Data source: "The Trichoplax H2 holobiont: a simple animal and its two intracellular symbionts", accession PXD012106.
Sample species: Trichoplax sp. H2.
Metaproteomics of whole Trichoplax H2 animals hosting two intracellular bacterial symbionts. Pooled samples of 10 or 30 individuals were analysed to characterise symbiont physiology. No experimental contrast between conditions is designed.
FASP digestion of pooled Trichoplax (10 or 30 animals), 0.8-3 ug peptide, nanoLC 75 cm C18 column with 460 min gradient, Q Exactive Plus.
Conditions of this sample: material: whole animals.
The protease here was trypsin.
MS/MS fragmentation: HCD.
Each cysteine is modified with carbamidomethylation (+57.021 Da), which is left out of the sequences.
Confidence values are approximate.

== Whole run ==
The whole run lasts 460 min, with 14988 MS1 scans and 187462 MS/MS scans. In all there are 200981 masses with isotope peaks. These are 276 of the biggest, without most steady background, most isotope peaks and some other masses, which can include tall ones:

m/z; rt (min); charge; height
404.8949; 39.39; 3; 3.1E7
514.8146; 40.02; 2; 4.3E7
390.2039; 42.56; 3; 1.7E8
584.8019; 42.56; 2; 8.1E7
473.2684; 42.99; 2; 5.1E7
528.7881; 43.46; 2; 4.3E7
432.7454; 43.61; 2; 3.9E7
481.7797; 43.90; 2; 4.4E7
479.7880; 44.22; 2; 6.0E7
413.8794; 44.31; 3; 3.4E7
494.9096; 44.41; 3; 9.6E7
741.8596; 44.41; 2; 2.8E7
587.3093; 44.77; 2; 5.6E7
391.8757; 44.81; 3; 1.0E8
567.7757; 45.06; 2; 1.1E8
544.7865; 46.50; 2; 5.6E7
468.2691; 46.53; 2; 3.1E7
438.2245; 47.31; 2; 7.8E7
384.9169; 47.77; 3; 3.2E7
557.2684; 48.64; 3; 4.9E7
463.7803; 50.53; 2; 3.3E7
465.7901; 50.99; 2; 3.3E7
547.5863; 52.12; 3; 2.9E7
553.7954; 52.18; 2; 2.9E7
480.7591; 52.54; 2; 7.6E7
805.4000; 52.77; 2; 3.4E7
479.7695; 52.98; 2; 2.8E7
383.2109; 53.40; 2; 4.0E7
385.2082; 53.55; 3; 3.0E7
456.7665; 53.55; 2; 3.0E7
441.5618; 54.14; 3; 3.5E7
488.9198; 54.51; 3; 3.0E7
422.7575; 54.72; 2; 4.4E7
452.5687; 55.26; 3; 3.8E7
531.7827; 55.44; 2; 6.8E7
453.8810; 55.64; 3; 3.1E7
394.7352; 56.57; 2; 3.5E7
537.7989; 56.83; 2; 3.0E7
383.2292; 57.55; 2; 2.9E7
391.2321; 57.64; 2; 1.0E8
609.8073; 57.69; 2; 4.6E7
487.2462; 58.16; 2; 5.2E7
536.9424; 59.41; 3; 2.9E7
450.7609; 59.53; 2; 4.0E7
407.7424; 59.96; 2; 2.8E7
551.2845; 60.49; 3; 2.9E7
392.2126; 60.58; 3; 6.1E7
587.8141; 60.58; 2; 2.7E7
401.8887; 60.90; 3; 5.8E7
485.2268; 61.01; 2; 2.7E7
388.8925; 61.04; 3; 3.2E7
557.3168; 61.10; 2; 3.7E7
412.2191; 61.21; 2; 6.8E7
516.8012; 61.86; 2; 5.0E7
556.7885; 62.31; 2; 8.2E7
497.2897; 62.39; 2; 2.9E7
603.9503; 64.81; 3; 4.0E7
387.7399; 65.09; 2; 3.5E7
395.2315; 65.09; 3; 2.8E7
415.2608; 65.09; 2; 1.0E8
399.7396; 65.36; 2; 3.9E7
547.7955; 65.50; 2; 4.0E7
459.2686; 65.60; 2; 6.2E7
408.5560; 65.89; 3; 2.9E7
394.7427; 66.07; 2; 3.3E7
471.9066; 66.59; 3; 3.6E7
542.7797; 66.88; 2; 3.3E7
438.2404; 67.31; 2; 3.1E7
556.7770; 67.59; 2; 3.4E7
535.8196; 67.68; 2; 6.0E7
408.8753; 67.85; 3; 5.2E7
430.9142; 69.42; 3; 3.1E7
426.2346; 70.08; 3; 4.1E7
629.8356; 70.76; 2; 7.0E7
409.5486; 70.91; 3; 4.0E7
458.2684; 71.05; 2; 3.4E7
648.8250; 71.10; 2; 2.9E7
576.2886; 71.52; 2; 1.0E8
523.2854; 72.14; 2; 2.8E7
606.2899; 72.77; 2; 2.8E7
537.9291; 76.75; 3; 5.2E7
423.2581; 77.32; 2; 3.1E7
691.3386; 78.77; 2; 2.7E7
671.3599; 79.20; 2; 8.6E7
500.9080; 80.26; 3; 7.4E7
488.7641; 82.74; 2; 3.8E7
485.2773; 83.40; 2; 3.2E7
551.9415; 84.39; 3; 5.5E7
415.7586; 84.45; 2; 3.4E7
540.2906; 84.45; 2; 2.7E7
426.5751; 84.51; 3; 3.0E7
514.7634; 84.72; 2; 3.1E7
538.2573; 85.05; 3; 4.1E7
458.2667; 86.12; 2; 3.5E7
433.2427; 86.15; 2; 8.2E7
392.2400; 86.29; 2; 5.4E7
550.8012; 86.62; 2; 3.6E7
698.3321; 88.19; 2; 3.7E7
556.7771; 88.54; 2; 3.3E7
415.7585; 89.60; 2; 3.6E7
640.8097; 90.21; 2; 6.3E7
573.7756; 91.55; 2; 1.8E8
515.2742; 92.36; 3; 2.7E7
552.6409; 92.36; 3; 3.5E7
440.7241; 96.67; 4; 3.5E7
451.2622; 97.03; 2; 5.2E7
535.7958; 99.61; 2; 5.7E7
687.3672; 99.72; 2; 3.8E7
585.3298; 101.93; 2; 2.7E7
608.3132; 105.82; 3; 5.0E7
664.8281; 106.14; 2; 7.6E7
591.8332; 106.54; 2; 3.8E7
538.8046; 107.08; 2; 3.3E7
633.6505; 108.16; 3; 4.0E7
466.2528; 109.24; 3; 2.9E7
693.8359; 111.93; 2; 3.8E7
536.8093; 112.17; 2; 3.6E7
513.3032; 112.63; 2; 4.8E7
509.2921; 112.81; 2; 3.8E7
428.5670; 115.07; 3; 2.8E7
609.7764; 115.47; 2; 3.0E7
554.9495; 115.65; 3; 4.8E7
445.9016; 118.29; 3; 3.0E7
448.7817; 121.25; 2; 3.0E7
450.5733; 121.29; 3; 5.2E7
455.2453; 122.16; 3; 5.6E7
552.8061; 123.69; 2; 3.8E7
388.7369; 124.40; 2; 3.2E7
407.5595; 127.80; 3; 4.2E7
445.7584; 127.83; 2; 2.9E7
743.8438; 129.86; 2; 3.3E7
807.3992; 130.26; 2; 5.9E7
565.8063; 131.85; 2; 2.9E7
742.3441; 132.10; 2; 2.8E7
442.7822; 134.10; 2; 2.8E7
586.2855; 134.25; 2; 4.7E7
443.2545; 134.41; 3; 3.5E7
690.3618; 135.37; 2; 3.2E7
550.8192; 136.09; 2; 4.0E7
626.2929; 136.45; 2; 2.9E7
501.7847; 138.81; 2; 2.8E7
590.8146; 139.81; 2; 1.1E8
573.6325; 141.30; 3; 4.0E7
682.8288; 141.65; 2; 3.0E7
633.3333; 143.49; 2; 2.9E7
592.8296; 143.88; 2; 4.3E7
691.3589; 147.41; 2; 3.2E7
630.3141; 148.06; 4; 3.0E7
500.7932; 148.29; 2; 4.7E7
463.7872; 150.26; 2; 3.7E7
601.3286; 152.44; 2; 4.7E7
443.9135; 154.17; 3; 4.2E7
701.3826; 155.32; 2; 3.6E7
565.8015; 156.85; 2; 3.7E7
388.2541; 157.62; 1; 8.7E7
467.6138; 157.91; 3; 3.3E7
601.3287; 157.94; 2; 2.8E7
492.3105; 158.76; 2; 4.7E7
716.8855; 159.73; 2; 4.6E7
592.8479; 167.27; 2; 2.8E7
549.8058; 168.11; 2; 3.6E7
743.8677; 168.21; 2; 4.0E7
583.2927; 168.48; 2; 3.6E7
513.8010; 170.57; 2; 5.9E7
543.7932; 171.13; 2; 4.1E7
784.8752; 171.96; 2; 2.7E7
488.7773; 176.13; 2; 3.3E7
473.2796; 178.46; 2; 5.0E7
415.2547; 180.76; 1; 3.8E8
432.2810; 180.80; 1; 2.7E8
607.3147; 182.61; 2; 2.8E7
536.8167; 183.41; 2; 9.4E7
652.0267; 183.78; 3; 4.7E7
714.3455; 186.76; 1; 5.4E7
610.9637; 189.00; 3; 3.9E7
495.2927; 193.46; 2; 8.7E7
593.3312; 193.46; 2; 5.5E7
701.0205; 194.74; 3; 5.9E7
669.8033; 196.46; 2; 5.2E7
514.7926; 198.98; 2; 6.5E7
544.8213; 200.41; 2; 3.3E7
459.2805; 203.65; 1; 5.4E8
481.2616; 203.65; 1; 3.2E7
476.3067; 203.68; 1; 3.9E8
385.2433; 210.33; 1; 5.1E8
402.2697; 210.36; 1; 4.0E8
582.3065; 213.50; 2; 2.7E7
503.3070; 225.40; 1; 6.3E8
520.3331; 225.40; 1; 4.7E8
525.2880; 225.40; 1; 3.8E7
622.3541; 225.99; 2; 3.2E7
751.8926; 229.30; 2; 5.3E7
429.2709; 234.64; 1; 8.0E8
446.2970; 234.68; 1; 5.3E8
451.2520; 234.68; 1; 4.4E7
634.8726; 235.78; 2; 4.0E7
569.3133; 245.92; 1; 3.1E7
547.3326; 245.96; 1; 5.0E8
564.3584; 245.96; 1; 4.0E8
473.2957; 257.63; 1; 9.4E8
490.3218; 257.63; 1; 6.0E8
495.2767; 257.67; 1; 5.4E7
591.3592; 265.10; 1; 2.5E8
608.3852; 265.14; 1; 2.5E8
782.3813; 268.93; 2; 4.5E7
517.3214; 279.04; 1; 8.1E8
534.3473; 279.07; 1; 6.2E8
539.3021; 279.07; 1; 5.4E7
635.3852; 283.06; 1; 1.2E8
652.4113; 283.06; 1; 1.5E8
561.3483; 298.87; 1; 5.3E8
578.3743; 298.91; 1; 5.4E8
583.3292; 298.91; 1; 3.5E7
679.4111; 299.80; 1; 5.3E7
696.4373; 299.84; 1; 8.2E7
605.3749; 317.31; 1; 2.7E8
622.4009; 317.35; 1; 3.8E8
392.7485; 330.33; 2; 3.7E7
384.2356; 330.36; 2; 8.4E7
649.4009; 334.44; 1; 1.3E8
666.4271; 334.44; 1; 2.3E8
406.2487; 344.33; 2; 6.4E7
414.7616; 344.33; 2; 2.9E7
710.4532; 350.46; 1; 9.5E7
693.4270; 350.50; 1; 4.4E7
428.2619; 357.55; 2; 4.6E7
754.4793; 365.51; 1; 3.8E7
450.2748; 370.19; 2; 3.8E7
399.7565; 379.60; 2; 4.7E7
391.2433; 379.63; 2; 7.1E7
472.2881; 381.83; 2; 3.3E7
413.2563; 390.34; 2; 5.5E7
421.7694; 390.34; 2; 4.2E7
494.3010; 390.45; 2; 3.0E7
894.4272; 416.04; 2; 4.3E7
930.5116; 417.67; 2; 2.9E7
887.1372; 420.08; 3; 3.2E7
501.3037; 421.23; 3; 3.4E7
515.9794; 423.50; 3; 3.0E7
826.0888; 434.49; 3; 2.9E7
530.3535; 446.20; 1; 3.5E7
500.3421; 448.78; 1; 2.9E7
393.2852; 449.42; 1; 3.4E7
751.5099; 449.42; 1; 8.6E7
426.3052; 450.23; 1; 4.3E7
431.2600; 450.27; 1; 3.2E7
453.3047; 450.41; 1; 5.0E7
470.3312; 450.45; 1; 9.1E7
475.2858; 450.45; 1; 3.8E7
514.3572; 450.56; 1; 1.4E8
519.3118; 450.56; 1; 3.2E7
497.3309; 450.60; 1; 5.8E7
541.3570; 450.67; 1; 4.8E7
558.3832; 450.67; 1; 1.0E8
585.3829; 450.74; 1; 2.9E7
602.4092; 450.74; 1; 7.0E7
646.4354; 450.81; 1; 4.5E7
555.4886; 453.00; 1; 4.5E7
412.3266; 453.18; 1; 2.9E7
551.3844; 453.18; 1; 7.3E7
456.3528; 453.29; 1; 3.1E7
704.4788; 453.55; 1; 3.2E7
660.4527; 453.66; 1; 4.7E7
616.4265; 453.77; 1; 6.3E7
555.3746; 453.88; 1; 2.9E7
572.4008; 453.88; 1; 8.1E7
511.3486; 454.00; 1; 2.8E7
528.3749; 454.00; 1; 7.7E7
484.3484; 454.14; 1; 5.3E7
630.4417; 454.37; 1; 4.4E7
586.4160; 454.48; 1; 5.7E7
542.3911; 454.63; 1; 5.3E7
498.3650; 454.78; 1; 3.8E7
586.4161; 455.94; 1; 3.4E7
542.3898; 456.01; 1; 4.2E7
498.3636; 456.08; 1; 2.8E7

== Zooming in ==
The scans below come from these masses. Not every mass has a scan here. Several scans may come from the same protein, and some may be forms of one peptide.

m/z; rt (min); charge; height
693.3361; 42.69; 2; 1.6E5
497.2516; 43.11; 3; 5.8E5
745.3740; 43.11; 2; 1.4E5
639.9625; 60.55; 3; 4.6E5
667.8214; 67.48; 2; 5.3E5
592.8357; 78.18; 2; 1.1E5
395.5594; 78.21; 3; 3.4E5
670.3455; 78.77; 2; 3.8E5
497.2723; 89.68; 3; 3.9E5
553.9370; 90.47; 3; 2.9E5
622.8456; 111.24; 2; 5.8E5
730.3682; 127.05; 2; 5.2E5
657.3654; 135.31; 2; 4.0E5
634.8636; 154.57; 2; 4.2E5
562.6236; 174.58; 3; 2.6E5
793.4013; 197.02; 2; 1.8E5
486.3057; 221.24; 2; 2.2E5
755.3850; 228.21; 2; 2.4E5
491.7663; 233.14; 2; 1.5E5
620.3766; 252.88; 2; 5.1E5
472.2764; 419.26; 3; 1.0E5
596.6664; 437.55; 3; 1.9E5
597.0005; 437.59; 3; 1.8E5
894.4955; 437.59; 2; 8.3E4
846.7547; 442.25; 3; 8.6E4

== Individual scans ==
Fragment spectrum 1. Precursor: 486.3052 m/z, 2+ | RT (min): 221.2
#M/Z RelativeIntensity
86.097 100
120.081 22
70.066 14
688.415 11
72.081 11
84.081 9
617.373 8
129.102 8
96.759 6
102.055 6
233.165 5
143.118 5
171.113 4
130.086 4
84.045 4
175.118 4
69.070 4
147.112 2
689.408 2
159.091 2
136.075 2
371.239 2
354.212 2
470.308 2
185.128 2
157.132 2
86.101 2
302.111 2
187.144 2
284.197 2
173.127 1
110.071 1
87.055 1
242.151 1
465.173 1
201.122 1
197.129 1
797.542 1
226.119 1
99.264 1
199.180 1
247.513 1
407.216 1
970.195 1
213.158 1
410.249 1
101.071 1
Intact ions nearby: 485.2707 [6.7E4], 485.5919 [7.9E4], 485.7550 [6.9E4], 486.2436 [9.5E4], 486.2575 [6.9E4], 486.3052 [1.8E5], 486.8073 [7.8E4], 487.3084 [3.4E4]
Explained peaks: 70.066 [imm(P)] | 72.081 [imm(V)] | 86.097 [imm(L/I)] | 120.081 [imm(F)] | 143.118 [a2] | 157.132 [int IA-CO] | 171.113 [b2] | 175.118 [y1] | 185.128 [int IA] | 197.129 [int VP] | 242.151 [int GIA] | 284.197 [b3] | 354.212 [y3-NH3] | 371.239 [y3] | 470.308 [y4] | 617.373 [y5] | 688.415 [y6]
Leading candidate: LGIAFVPVR, 99%

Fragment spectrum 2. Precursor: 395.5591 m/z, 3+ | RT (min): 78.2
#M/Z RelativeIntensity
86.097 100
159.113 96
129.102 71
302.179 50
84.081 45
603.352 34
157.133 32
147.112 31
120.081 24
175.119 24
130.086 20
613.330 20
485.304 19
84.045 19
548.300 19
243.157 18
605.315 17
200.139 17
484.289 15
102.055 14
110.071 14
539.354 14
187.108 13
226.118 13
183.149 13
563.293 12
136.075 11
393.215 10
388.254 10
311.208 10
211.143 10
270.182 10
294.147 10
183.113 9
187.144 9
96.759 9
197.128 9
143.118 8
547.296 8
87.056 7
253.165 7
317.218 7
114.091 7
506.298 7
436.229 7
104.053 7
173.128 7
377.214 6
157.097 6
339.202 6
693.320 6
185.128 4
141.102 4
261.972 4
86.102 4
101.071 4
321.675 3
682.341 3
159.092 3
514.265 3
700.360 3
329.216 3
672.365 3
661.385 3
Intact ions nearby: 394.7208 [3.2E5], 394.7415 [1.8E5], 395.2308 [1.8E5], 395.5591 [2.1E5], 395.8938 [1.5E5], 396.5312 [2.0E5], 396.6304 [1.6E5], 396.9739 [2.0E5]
Explained peaks: 84.045 [imm(E-H2O)] | 84.081 [imm(K-NH3)] | 86.097 [imm(L/I)] | 102.055 [imm(E)] | 129.102 [y1-H2O] | 130.086 [y1-NH3] | 147.112 [y1] | 159.113 [y3++] | 226.118 [int PAG] | 243.157 [y5++] | 253.165 [b2-NH3] | 317.218 [y3] | 339.202 [int PAGI] | 388.254 [y4] | 484.289 [b4] | 485.304 [y5] | 613.330 [b5] | 672.365 [a6] | 700.360 [b6]
Leading candidate: IRVDESPAGIK, 99%

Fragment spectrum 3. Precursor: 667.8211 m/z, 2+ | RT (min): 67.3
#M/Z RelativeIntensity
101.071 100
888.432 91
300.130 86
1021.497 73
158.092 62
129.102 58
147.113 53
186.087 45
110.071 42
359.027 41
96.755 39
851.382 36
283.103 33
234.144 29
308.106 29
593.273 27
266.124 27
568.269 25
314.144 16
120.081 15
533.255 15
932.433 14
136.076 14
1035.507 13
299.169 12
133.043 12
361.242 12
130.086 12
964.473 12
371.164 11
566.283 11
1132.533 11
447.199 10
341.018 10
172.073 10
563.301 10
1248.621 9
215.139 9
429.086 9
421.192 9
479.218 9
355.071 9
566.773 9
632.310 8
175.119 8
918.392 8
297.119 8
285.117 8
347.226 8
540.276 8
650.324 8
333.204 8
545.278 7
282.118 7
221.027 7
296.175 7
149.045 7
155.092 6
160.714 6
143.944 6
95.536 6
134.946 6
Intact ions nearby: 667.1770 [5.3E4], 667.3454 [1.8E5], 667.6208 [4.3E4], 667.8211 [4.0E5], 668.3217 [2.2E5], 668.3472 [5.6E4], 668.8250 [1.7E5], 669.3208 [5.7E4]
Explained peaks: 101.071 [imm(Q)] | 129.102 [y1-H2O] | 130.086 [y1-NH3] | 133.043 [imm(C(cam))] | 147.113 [y1] | 158.092 [a2] | 186.087 [b2] | 234.144 [y2] | 297.119 [b3-NH3] | 299.169 [int QGL] | 314.144 [b3] | 347.226 [y3] | 371.164 [b4] | 563.301 [y5] | 566.283 [y10-H2O++] | 566.773 [y10-NH3++] | 851.382 [y7] | 964.473 [y8] | 1021.497 [y9] | 1132.533 [y10-NH3]
Leading candidate: NAQGLCQSELSK, 99%

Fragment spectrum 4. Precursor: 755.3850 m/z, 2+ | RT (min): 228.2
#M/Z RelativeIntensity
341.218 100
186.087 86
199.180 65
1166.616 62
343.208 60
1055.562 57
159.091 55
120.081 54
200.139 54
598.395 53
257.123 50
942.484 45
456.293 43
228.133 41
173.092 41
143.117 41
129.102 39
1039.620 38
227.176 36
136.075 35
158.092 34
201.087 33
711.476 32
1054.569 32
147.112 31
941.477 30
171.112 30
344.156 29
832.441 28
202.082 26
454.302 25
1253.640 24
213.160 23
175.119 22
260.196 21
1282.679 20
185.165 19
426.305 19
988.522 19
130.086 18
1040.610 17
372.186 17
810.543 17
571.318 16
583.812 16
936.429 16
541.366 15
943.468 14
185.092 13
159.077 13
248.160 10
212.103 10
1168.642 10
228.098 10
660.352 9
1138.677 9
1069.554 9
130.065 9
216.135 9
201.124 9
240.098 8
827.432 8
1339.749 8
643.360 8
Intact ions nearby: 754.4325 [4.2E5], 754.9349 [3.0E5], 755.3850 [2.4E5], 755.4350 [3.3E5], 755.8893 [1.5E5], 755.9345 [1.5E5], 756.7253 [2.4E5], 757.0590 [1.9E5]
Explained peaks: 120.081 [imm(F)] | 129.102 [y1-H2O] | 130.086 [y1-NH3] | 147.112 [y1] | 158.092 [a2] | 186.087 [b2] | 240.098 [b3-NH3] | 248.160 [y2] | 257.123 [b3] | 344.156 [b4] | 583.812 [y10++] | 936.429 [b9] | 1069.554 [y9] | 1166.616 [y10] | 1253.640 [y11]
Leading candidate: NAASPSFNFNVLTK, 99%
Probably co-isolated: LINIINNAADIPAR (2+, m/z 754.43): 175.119 [y1] | 227.176 [b2] | 341.218 [b3] | 343.208 [y3] | 454.302 [b4] | 456.293 [y4] | 571.318 [y5] | 827.432 [y8] | 941.477 [y9]

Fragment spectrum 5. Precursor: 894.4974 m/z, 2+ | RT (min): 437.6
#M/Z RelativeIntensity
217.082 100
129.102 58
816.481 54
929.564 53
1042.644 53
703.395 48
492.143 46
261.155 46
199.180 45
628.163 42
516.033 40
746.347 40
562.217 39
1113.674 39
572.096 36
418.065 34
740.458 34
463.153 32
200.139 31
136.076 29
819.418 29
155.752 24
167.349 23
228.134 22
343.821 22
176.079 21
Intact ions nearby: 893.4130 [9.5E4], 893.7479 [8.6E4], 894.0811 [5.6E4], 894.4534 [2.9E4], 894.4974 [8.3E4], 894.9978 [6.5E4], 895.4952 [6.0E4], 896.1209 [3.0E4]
Explained peaks: 129.102 [y1-H2O] | 200.139 [int IN-CO] | 217.082 [b2] | 228.134 [int IN] | 261.155 [y2] | 463.153 [b4] | 562.217 [b5] | 703.395 [y6] | 816.481 [y7] | 929.564 [y8] | 1042.644 [y9] | 1113.674 [y10]
Leading candidate: SEMDVIAILLSEIINK, 99%

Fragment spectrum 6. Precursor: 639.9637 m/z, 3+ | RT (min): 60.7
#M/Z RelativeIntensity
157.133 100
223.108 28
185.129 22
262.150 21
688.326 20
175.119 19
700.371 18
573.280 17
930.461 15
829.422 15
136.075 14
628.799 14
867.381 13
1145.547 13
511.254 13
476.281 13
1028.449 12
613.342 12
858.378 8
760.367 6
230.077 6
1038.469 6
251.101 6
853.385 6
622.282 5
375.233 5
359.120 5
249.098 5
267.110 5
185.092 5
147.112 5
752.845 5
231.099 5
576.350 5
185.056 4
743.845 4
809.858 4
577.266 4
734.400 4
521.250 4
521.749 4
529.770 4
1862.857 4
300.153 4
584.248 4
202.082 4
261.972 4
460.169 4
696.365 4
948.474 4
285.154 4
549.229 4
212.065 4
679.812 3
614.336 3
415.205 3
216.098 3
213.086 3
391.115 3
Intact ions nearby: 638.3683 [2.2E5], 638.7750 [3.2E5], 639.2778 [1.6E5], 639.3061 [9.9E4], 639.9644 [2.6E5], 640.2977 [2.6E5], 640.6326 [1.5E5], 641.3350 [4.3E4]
Explained peaks: 157.133 [a2] | 175.119 [y1] | 185.129 [b2] | 202.082 [int DN-CO] | 213.086 [int ET-H2O] | 216.098 [int SQ] | 230.077 [int DN] | 231.099 [int ET] | 262.150 [y2] | 300.153 [b3] | 359.120 [int DNE] | 375.233 [y3] | 415.205 [y7++] | 460.169 [int DNET] | 476.281 [y4] | 521.250 [y9-NH3++] | 521.749 [y9-NH3++ isotope] | 529.770 [y9++] | 573.280 [y10++] | 613.342 [y5] | 628.799 [y11-H2O++] | 679.812 [y12-NH3++] | 688.326 [y12++] | 700.371 [y6] | 743.845 [y13-H2O++] | 752.845 [y13++] | 809.858 [y14++] | 829.422 [y7] | 858.378 [y15-H2O++] | 867.381 [y15++] | 930.461 [y8] | 1145.547 [y10]
Leading candidate: AIDNETESQTESHTISR, 99%

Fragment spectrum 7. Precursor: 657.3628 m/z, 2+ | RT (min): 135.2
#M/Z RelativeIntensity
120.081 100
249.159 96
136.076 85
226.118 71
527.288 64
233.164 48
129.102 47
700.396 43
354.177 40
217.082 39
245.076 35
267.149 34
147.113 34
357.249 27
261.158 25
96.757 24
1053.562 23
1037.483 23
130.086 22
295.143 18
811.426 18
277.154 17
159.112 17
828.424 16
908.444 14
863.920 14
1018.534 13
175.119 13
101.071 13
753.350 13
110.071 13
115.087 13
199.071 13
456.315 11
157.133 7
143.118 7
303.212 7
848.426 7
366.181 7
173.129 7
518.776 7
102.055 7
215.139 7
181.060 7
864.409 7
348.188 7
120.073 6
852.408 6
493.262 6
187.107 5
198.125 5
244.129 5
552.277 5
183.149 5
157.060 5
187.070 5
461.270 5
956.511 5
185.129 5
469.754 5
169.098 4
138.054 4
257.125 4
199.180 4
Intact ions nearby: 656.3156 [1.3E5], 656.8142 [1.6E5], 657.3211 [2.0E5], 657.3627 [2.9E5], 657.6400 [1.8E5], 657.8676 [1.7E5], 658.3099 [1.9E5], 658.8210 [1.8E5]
Explained peaks: 101.071 [imm(Q)] | 120.081 [imm(F)] | 129.102 [y1-H2O] | 130.086 [y1-NH3] | 147.113 [y1] | 233.164 [a2] | 244.129 [y2-NH3] | 261.158 [b2] | 348.188 [y3] | 354.177 [int PQQ] | 461.270 [y4] | 469.754 [y9-H2O++] | 518.776 [y10-NH3++] | 527.288 [y10++] | 700.396 [y7] | 811.426 [y8-NH3] | 956.511 [y9] | 1053.562 [b10]
Leading candidate: IFPQQPAALSNK, 99%

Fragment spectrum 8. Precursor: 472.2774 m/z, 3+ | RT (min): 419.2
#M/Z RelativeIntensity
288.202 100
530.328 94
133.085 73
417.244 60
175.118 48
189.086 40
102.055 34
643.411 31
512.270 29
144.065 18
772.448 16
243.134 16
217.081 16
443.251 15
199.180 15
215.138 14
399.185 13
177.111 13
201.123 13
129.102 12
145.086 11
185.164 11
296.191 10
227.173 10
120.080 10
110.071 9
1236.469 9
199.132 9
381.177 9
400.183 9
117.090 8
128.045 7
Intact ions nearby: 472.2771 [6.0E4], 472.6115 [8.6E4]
Explained peaks: 102.055 [imm(E)] | 175.118 [y1] | 189.086 [a2] | 199.180 [int LL-CO] | 201.123 [int IS] | 215.138 [int TI] | 217.081 [b2] | 227.173 [int LL] | 243.134 [int LE] | 288.202 [y2] | 399.185 [b4-H2O] | 417.244 [y3] | 443.251 [int SLLE] | 512.270 [b5-H2O] | 530.328 [y4] | 643.411 [y5] | 772.448 [y6]
Leading candidate: DTISLLEILELR, 99%

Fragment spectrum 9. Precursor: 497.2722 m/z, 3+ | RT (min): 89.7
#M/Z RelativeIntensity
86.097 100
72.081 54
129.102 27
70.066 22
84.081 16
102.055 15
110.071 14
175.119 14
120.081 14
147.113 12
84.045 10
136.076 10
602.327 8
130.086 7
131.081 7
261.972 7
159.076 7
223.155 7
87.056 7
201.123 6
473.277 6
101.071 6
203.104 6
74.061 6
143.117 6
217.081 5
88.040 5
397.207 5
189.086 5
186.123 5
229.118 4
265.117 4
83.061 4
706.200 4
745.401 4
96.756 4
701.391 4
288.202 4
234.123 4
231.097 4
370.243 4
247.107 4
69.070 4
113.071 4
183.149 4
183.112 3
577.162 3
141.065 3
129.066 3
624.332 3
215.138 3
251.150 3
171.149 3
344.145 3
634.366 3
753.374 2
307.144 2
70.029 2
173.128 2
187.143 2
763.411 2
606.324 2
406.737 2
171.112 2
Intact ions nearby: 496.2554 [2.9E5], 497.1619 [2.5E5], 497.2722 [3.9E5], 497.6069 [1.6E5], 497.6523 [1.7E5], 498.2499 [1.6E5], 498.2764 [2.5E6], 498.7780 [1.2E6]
Explained peaks: 70.066 [imm(P)] | 72.081 [imm(V)] | 74.061 [y1++] | 84.045 [imm(E-H2O)] | 84.081 [imm(K-NH3)] | 86.097 [imm(L/I)] | 87.056 [imm(N)] | 101.071 [a2] | 102.055 [imm(E)] | 120.081 [b3-H2O++] | 129.066 [b2] | 129.102 [y1-H2O] | 130.086 [y1-NH3] | 136.076 [imm(Y)] | 147.113 [y1] | 186.123 [int GK] | 201.123 [int VE-CO] | 229.118 [int VE] | 370.243 [b4] | 397.207 [y3] | 606.324 [y5-H2O] | 624.332 [y5] | 745.401 [prec++] | 753.374 [y6]
Leading candidate: AGKLPGNVEQVSYK, 90%

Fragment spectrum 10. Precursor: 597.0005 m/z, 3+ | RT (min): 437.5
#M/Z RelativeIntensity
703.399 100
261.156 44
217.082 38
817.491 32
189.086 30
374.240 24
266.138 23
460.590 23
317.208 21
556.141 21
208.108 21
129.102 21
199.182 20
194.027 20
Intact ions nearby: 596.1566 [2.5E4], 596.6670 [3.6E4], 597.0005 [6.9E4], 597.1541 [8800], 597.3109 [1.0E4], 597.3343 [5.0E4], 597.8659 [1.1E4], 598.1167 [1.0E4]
Explained peaks: 129.102 [y1-H2O] | 189.086 [a2] | 217.082 [b2] | 261.156 [y2] | 374.240 [y3] | 703.399 [y6]
Leading candidate: SEMDVIAILLSEIINK with an M+1 precursor, 90%

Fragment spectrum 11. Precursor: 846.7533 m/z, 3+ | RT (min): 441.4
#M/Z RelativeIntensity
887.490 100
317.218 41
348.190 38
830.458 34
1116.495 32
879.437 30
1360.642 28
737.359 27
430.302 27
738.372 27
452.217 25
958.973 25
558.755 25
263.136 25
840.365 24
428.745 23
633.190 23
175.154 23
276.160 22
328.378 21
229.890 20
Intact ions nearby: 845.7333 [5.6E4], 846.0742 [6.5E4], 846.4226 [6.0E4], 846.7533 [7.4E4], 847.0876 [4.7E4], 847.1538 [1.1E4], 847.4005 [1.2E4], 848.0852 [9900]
Explained peaks: -
Leading candidate: unknown

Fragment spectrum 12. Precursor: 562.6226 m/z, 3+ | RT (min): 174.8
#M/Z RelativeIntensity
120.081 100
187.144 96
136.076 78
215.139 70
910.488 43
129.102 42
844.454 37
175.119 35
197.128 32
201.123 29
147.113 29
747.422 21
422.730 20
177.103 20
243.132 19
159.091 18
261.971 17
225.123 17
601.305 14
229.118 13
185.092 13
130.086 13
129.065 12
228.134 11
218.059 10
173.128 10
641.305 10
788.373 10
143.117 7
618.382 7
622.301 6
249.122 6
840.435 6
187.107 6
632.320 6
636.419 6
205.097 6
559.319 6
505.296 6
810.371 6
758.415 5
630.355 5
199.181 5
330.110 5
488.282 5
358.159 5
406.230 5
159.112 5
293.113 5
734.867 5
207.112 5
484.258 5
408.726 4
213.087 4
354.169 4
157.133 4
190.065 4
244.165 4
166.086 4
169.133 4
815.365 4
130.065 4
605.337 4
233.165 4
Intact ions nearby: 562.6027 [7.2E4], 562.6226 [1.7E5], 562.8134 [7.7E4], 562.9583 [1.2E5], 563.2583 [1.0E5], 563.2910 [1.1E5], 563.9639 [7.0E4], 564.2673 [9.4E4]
Explained peaks: -
Leading candidate: no confident match

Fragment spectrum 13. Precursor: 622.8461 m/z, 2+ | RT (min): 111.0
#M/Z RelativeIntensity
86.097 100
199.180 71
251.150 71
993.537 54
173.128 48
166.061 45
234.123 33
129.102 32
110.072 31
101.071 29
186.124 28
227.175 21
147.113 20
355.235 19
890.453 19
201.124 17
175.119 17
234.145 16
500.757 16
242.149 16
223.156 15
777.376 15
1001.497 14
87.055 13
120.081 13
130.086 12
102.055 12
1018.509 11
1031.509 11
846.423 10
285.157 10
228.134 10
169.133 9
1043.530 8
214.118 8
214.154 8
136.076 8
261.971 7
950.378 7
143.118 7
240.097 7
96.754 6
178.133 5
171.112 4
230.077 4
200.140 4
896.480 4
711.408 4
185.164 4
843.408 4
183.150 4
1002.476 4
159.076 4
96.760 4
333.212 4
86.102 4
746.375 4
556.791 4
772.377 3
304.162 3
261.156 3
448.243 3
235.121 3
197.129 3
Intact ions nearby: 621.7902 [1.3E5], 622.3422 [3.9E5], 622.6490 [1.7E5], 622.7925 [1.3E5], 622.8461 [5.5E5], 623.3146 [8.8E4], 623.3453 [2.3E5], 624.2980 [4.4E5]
Explained peaks: 86.097 [imm(L/I)] | 87.055 [imm(N)] | 101.071 [imm(Q)] | 129.102 [y1-H2O] | 130.086 [y1-NH3] | 147.113 [y1] | 199.180 [a2] | 227.175 [b2] | 234.145 [y2] | 333.212 [y3] | 355.235 [b3] | 448.243 [y4] | 500.757 [y9-H2O++] | 777.376 [y7] | 890.453 [y8] | 993.537 [b9-H2O] | 1001.497 [y9-NH3] | 1018.509 [y9]
Leading candidate: IIQLNNTDVSK, 99%

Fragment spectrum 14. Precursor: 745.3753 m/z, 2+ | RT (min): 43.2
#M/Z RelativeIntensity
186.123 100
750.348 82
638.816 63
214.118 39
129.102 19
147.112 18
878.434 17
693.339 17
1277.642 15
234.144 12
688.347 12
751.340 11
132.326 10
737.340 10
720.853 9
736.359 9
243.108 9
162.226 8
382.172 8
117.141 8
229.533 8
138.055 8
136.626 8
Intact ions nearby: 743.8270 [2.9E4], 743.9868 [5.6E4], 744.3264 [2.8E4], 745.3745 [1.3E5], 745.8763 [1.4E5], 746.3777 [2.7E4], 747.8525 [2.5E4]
Explained peaks: 129.102 [y1-H2O] | 147.112 [y1] | 186.123 [a2] | 214.118 [b2] | 234.144 [y2] | 243.108 [int GAN] | 382.172 [b5-NH3] | 638.816 [y13++] | 688.347 [y14++] | 736.359 [prec-H2O++] | 750.348 [y7] | 878.434 [y8]
Leading candidate: NVGGANVKPCTSASK, 90%

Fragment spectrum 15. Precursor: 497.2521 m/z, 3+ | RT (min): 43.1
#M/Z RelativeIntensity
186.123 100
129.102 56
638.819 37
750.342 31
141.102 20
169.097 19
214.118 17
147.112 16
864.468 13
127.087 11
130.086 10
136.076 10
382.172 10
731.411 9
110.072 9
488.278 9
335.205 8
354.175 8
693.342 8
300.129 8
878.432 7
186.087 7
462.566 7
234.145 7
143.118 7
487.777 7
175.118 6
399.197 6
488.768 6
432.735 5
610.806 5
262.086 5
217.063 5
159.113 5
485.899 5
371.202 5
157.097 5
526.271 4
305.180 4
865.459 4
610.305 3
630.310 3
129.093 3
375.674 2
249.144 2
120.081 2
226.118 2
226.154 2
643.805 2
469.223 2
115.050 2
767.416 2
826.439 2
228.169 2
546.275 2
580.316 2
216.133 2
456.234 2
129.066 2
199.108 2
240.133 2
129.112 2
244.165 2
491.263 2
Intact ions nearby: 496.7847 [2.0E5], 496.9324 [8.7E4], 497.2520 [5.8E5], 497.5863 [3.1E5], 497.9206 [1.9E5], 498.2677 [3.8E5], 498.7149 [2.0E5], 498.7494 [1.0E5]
The same neutral mass as scan 14, in a different charge state and at about the same time. Recurring here: scan 14's b2, y1, y2, y7, y8 and y13++.
Explained peaks: 115.050 [int GG] | 129.066 [int GA] | 129.102 [y1-H2O] | 130.086 [y1-NH3] | 147.112 [y1] | 157.097 [int VG] | 186.087 [int AN] | 186.123 [a2] | 214.118 [b2] | 216.133 [y2-H2O] | 226.154 [int KP] | 228.169 [int VK] | 234.145 [y2] | 262.086 [int CT] | 300.129 [int GGAN] | 305.180 [y3] | 371.202 [a5] | 375.674 [y7++] | 382.172 [b5-NH3] | 399.197 [b5] | 546.275 [y10++] | 610.305 [y12++] | 630.310 [y13-NH3++] | 638.819 [y13++] | 750.342 [y7] | 878.432 [y8]
Leading candidate: NVGGANVKPCTSASK, 99%

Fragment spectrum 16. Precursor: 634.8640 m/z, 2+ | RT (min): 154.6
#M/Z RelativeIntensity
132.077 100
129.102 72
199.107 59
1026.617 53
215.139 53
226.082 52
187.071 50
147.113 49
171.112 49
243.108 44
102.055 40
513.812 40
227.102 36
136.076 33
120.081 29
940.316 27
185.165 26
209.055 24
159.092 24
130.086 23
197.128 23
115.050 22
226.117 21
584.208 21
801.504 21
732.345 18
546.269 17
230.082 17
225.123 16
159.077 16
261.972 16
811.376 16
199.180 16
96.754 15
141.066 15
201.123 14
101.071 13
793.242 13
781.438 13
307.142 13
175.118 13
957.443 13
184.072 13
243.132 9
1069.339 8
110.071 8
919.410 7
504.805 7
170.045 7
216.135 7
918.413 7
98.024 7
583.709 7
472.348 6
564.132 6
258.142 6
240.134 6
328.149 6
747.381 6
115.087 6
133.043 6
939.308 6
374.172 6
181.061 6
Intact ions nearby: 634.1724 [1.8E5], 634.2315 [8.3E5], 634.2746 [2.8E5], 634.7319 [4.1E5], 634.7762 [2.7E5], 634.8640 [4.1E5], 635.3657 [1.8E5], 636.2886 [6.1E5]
Explained peaks: 101.071 [imm(Q)] | 102.055 [imm(E)] | 129.102 [y1-H2O] | 130.086 [y1-NH3] | 147.113 [y1] | 226.082 [b2-NH3] | 243.108 [b2] | 472.348 [y4] | 504.805 [y9-H2O++] | 513.812 [y9++] | 801.504 [y7] | 1026.617 [y9]
Leading candidate: NQPQTVELLVK, 90%

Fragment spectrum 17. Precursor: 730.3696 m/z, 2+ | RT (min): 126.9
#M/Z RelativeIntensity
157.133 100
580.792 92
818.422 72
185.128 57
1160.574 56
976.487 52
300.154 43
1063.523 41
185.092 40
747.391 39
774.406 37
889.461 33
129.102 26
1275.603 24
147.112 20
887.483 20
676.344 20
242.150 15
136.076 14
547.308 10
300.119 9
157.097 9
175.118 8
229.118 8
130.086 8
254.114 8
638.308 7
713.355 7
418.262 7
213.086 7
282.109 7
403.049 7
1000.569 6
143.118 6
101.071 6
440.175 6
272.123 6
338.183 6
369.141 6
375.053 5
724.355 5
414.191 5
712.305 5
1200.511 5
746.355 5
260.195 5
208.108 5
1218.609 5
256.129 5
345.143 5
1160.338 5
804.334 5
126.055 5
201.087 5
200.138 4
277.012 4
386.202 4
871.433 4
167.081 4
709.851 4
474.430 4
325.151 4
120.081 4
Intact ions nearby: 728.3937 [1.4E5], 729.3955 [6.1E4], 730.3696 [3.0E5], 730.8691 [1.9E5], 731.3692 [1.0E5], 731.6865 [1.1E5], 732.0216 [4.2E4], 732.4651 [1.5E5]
Explained peaks: 129.102 [y1-H2O] | 130.086 [y1-NH3] | 147.112 [y1] | 157.097 [int PS-CO] | 157.133 [a2] | 167.081 [int PS-H2O] | 185.092 [int PS] | 185.128 [b2] | 201.087 [int AE] | 213.086 [int DP] | 229.118 [int LD] | 254.114 [int PSS-H2O] | 260.195 [y2] | 272.123 [int PSS] | 282.109 [int DPS-H2O] | 300.119 [int DPS] | 300.154 [b3] | 418.262 [y4] | 547.308 [y5] | 580.792 [y12++] | 638.308 [y13++] | 676.344 [y6] | 747.391 [y7] | 818.422 [y8] | 889.461 [y9] | 976.487 [y10] | 1063.523 [y11] | 1160.574 [y12] | 1275.603 [y13]
Leading candidate: ALDPSSAAAEEGTIK, 99%

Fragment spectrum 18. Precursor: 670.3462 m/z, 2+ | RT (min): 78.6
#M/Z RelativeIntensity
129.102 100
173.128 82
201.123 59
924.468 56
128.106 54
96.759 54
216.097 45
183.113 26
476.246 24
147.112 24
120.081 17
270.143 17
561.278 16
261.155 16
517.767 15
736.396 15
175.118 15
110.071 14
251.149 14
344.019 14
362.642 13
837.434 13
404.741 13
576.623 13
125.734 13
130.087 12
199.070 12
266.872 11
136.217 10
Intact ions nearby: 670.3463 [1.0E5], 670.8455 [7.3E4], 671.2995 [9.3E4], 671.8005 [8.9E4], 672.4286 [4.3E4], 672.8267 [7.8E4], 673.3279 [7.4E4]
Explained peaks: 120.081 [imm(F)] | 129.102 [y1-H2O] | 130.087 [y1-NH3] | 147.112 [y1] | 173.128 [a2] | 183.113 [b2-H2O] | 201.123 [b2] | 216.097 [int SQ] | 261.155 [y2] | 270.143 [b3-H2O] | 476.246 [y4] | 517.767 [y9-H2O++] | 561.278 [y10-H2O++] | 736.396 [y6] | 924.468 [y8]
Leading candidate: VTSQSTFINTNK, 99%

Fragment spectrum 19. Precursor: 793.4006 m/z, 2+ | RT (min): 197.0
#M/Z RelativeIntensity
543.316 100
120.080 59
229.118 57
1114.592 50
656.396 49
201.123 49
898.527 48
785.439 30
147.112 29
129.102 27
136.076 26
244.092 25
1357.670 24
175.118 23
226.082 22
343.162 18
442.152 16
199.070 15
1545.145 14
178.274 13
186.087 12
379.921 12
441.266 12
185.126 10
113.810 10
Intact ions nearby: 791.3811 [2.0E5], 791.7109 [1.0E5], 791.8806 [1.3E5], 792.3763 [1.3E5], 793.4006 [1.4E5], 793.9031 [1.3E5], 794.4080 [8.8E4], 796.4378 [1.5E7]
Explained peaks: 129.102 [y1-H2O] | 147.112 [y1] | 201.123 [a2] | 226.082 [int EN-H2O] | 229.118 [b2] | 244.092 [int EN] | 343.162 [b3] | 543.316 [y5] | 656.396 [y6] | 785.439 [y7] | 898.527 [y8] | 1114.592 [y10] | 1357.670 [y12]
Leading candidate: VENESELELPEGLK, 99%

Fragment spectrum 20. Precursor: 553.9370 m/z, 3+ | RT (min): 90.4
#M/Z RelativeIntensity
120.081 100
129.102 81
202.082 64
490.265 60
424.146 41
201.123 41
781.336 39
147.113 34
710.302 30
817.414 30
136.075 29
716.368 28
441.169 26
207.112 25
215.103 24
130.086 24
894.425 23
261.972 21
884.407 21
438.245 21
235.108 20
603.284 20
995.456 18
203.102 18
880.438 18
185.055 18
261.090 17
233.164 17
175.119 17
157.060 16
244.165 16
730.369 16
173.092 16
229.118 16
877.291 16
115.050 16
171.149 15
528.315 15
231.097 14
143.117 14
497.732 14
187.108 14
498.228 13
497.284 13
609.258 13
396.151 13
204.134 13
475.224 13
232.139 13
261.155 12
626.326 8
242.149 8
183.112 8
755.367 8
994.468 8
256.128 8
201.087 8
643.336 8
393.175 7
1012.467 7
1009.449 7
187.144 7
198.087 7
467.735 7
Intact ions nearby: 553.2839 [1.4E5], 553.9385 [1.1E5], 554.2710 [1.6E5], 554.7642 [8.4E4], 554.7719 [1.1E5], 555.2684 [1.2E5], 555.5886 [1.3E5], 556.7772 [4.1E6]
Explained peaks: 120.081 [imm(F)] | 129.102 [y1-H2O] | 130.086 [y1-NH3] | 147.113 [y1] | 185.055 [b2-NH3] | 187.108 [y2-NH3] | 202.082 [b2] | 204.134 [y2] | 438.245 [y4] | 497.732 [y9-H2O++] | 498.228 [y9-NH3++] | 626.326 [y6] | 755.367 [y7] | 884.407 [y8] | 1012.467 [y9]
Leading candidate: SNVSFIQEESTPHGK, 99%

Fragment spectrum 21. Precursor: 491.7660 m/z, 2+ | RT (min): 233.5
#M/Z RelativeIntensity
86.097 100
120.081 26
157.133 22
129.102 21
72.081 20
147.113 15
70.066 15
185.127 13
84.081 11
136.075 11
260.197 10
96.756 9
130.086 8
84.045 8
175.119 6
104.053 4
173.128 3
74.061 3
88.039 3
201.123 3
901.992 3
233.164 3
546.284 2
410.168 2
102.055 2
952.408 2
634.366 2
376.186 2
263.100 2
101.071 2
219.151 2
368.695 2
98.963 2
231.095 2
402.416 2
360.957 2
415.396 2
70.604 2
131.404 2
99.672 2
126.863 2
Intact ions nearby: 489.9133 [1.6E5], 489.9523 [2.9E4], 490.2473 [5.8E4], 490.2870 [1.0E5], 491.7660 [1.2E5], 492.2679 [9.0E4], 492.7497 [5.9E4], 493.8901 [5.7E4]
Explained peaks: -
Leading candidate: unassigned

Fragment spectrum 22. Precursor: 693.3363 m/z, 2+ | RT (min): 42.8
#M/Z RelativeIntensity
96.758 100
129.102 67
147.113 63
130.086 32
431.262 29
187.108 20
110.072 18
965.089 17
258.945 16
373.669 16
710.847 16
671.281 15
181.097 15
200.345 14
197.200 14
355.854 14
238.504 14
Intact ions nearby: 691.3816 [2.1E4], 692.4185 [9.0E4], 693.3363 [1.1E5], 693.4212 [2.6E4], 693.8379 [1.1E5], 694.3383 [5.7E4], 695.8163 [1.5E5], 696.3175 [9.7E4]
Explained peaks: -
Leading candidate: not identified

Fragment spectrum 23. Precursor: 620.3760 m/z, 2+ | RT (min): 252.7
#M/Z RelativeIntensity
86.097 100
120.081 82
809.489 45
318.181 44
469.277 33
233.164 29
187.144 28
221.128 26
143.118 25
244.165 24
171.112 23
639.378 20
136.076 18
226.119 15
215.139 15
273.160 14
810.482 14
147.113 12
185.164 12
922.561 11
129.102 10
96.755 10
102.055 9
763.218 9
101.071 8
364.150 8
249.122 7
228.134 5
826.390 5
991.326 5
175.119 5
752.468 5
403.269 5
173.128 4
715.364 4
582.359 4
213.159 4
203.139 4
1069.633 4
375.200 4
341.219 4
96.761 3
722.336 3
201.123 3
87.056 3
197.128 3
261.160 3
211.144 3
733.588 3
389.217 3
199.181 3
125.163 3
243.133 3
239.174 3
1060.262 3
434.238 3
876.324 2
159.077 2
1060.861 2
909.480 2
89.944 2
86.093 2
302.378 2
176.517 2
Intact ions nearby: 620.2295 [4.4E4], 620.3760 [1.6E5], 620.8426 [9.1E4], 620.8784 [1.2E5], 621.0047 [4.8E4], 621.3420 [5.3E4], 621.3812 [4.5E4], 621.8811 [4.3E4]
Explained peaks: -
Leading candidate: no confident match

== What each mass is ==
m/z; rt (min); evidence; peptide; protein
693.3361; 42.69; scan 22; not assigned; -
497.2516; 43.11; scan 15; NVGGANVKPCTSASK; protein-tyrosine-phosphatase (B3S630)
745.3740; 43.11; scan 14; NVGGANVKPCTSASK; protein-tyrosine-phosphatase (B3S630)
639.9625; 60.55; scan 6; AIDNETESQTESHTISR; Uncharacterized protein (B3S7J6)
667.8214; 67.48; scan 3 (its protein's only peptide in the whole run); NAQGLCQSELSK; AB hydrolase-1 domain-containing protein (B3RWR4) (rests on one peptide)
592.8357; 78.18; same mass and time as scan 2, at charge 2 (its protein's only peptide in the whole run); IRVDESPAGIK; Uncharacterized protein (B3RN42) (rests on one peptide)
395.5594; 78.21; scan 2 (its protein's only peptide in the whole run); IRVDESPAGIK; Uncharacterized protein (B3RN42) (rests on one peptide)
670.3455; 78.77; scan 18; VTSQSTFINTNK; protein-tyrosine-phosphatase (B3S630)
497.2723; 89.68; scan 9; AGKLPGNVEQVSYK; Adenine phosphoribosyltransferase (B3RVF1)
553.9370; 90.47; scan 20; SNVSFIQEESTPHGK; protein-tyrosine-phosphatase (B3S630)
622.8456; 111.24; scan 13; IIQLNNTDVSK; protein-tyrosine-phosphatase (B3S630)
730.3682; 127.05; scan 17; ALDPSSAAAEEGTIK; protein-tyrosine-phosphatase (B3S630)
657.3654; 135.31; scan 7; IFPQQPAALSNK; protein-tyrosine-phosphatase (B3S630)
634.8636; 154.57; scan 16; NQPQTVELLVK; protein-tyrosine-phosphatase (B3S630)
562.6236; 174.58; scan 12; not assigned; -
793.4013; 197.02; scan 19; VENESELELPEGLK; protein-tyrosine-phosphatase (B3S630)
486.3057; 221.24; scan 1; LGIAFVPVR; Adenine phosphoribosyltransferase (B3RVF1)
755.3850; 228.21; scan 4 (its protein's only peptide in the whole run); NAASPSFNFNVLTK; MRH domain-containing protein (B3S9K1) (rests on one peptide)
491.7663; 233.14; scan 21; not assigned; -
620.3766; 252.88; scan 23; not assigned; -
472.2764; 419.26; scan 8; DTISLLEILELR; protein-tyrosine-phosphatase (B3S630)
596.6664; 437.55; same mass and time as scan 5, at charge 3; SEMDVIAILLSEIINK; Uncharacterized protein (B3S7J6)
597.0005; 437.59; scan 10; SEMDVIAILLSEIINK with an M+1 precursor; Uncharacterized protein (B3S7J6)
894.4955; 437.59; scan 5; SEMDVIAILLSEIINK; Uncharacterized protein (B3S7J6)
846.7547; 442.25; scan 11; not assigned; -

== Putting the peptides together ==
- Scans 1 and 9: 2 peptides of Adenine phosphoribosyltransferase (TRIADDRAFT_23778, B3RVF1, Trichoplax adhaerens). These scans cover residues 80-88 and 90-103 of its 179 residues.
- Scans 5, 6 and 10: 2 peptides of Uncharacterized protein (TRIADDRAFT_60189, B3S7J6, Trichoplax adhaerens). These scans cover residues 220-252 of its 370 residues.
- Scans 7, 8, 13, 14, 15, 16, 17, 18, 19 and 20: 9 peptides of protein-tyrosine-phosphatase (TRIADDRAFT_64201, B3S630, Trichoplax adhaerens). These scans cover residues 7-18, 178-192, 361-375, 1045-1059, 1506-1517, 1534-1544, 1724-1734 and 1894-1919 of its 2269 residues.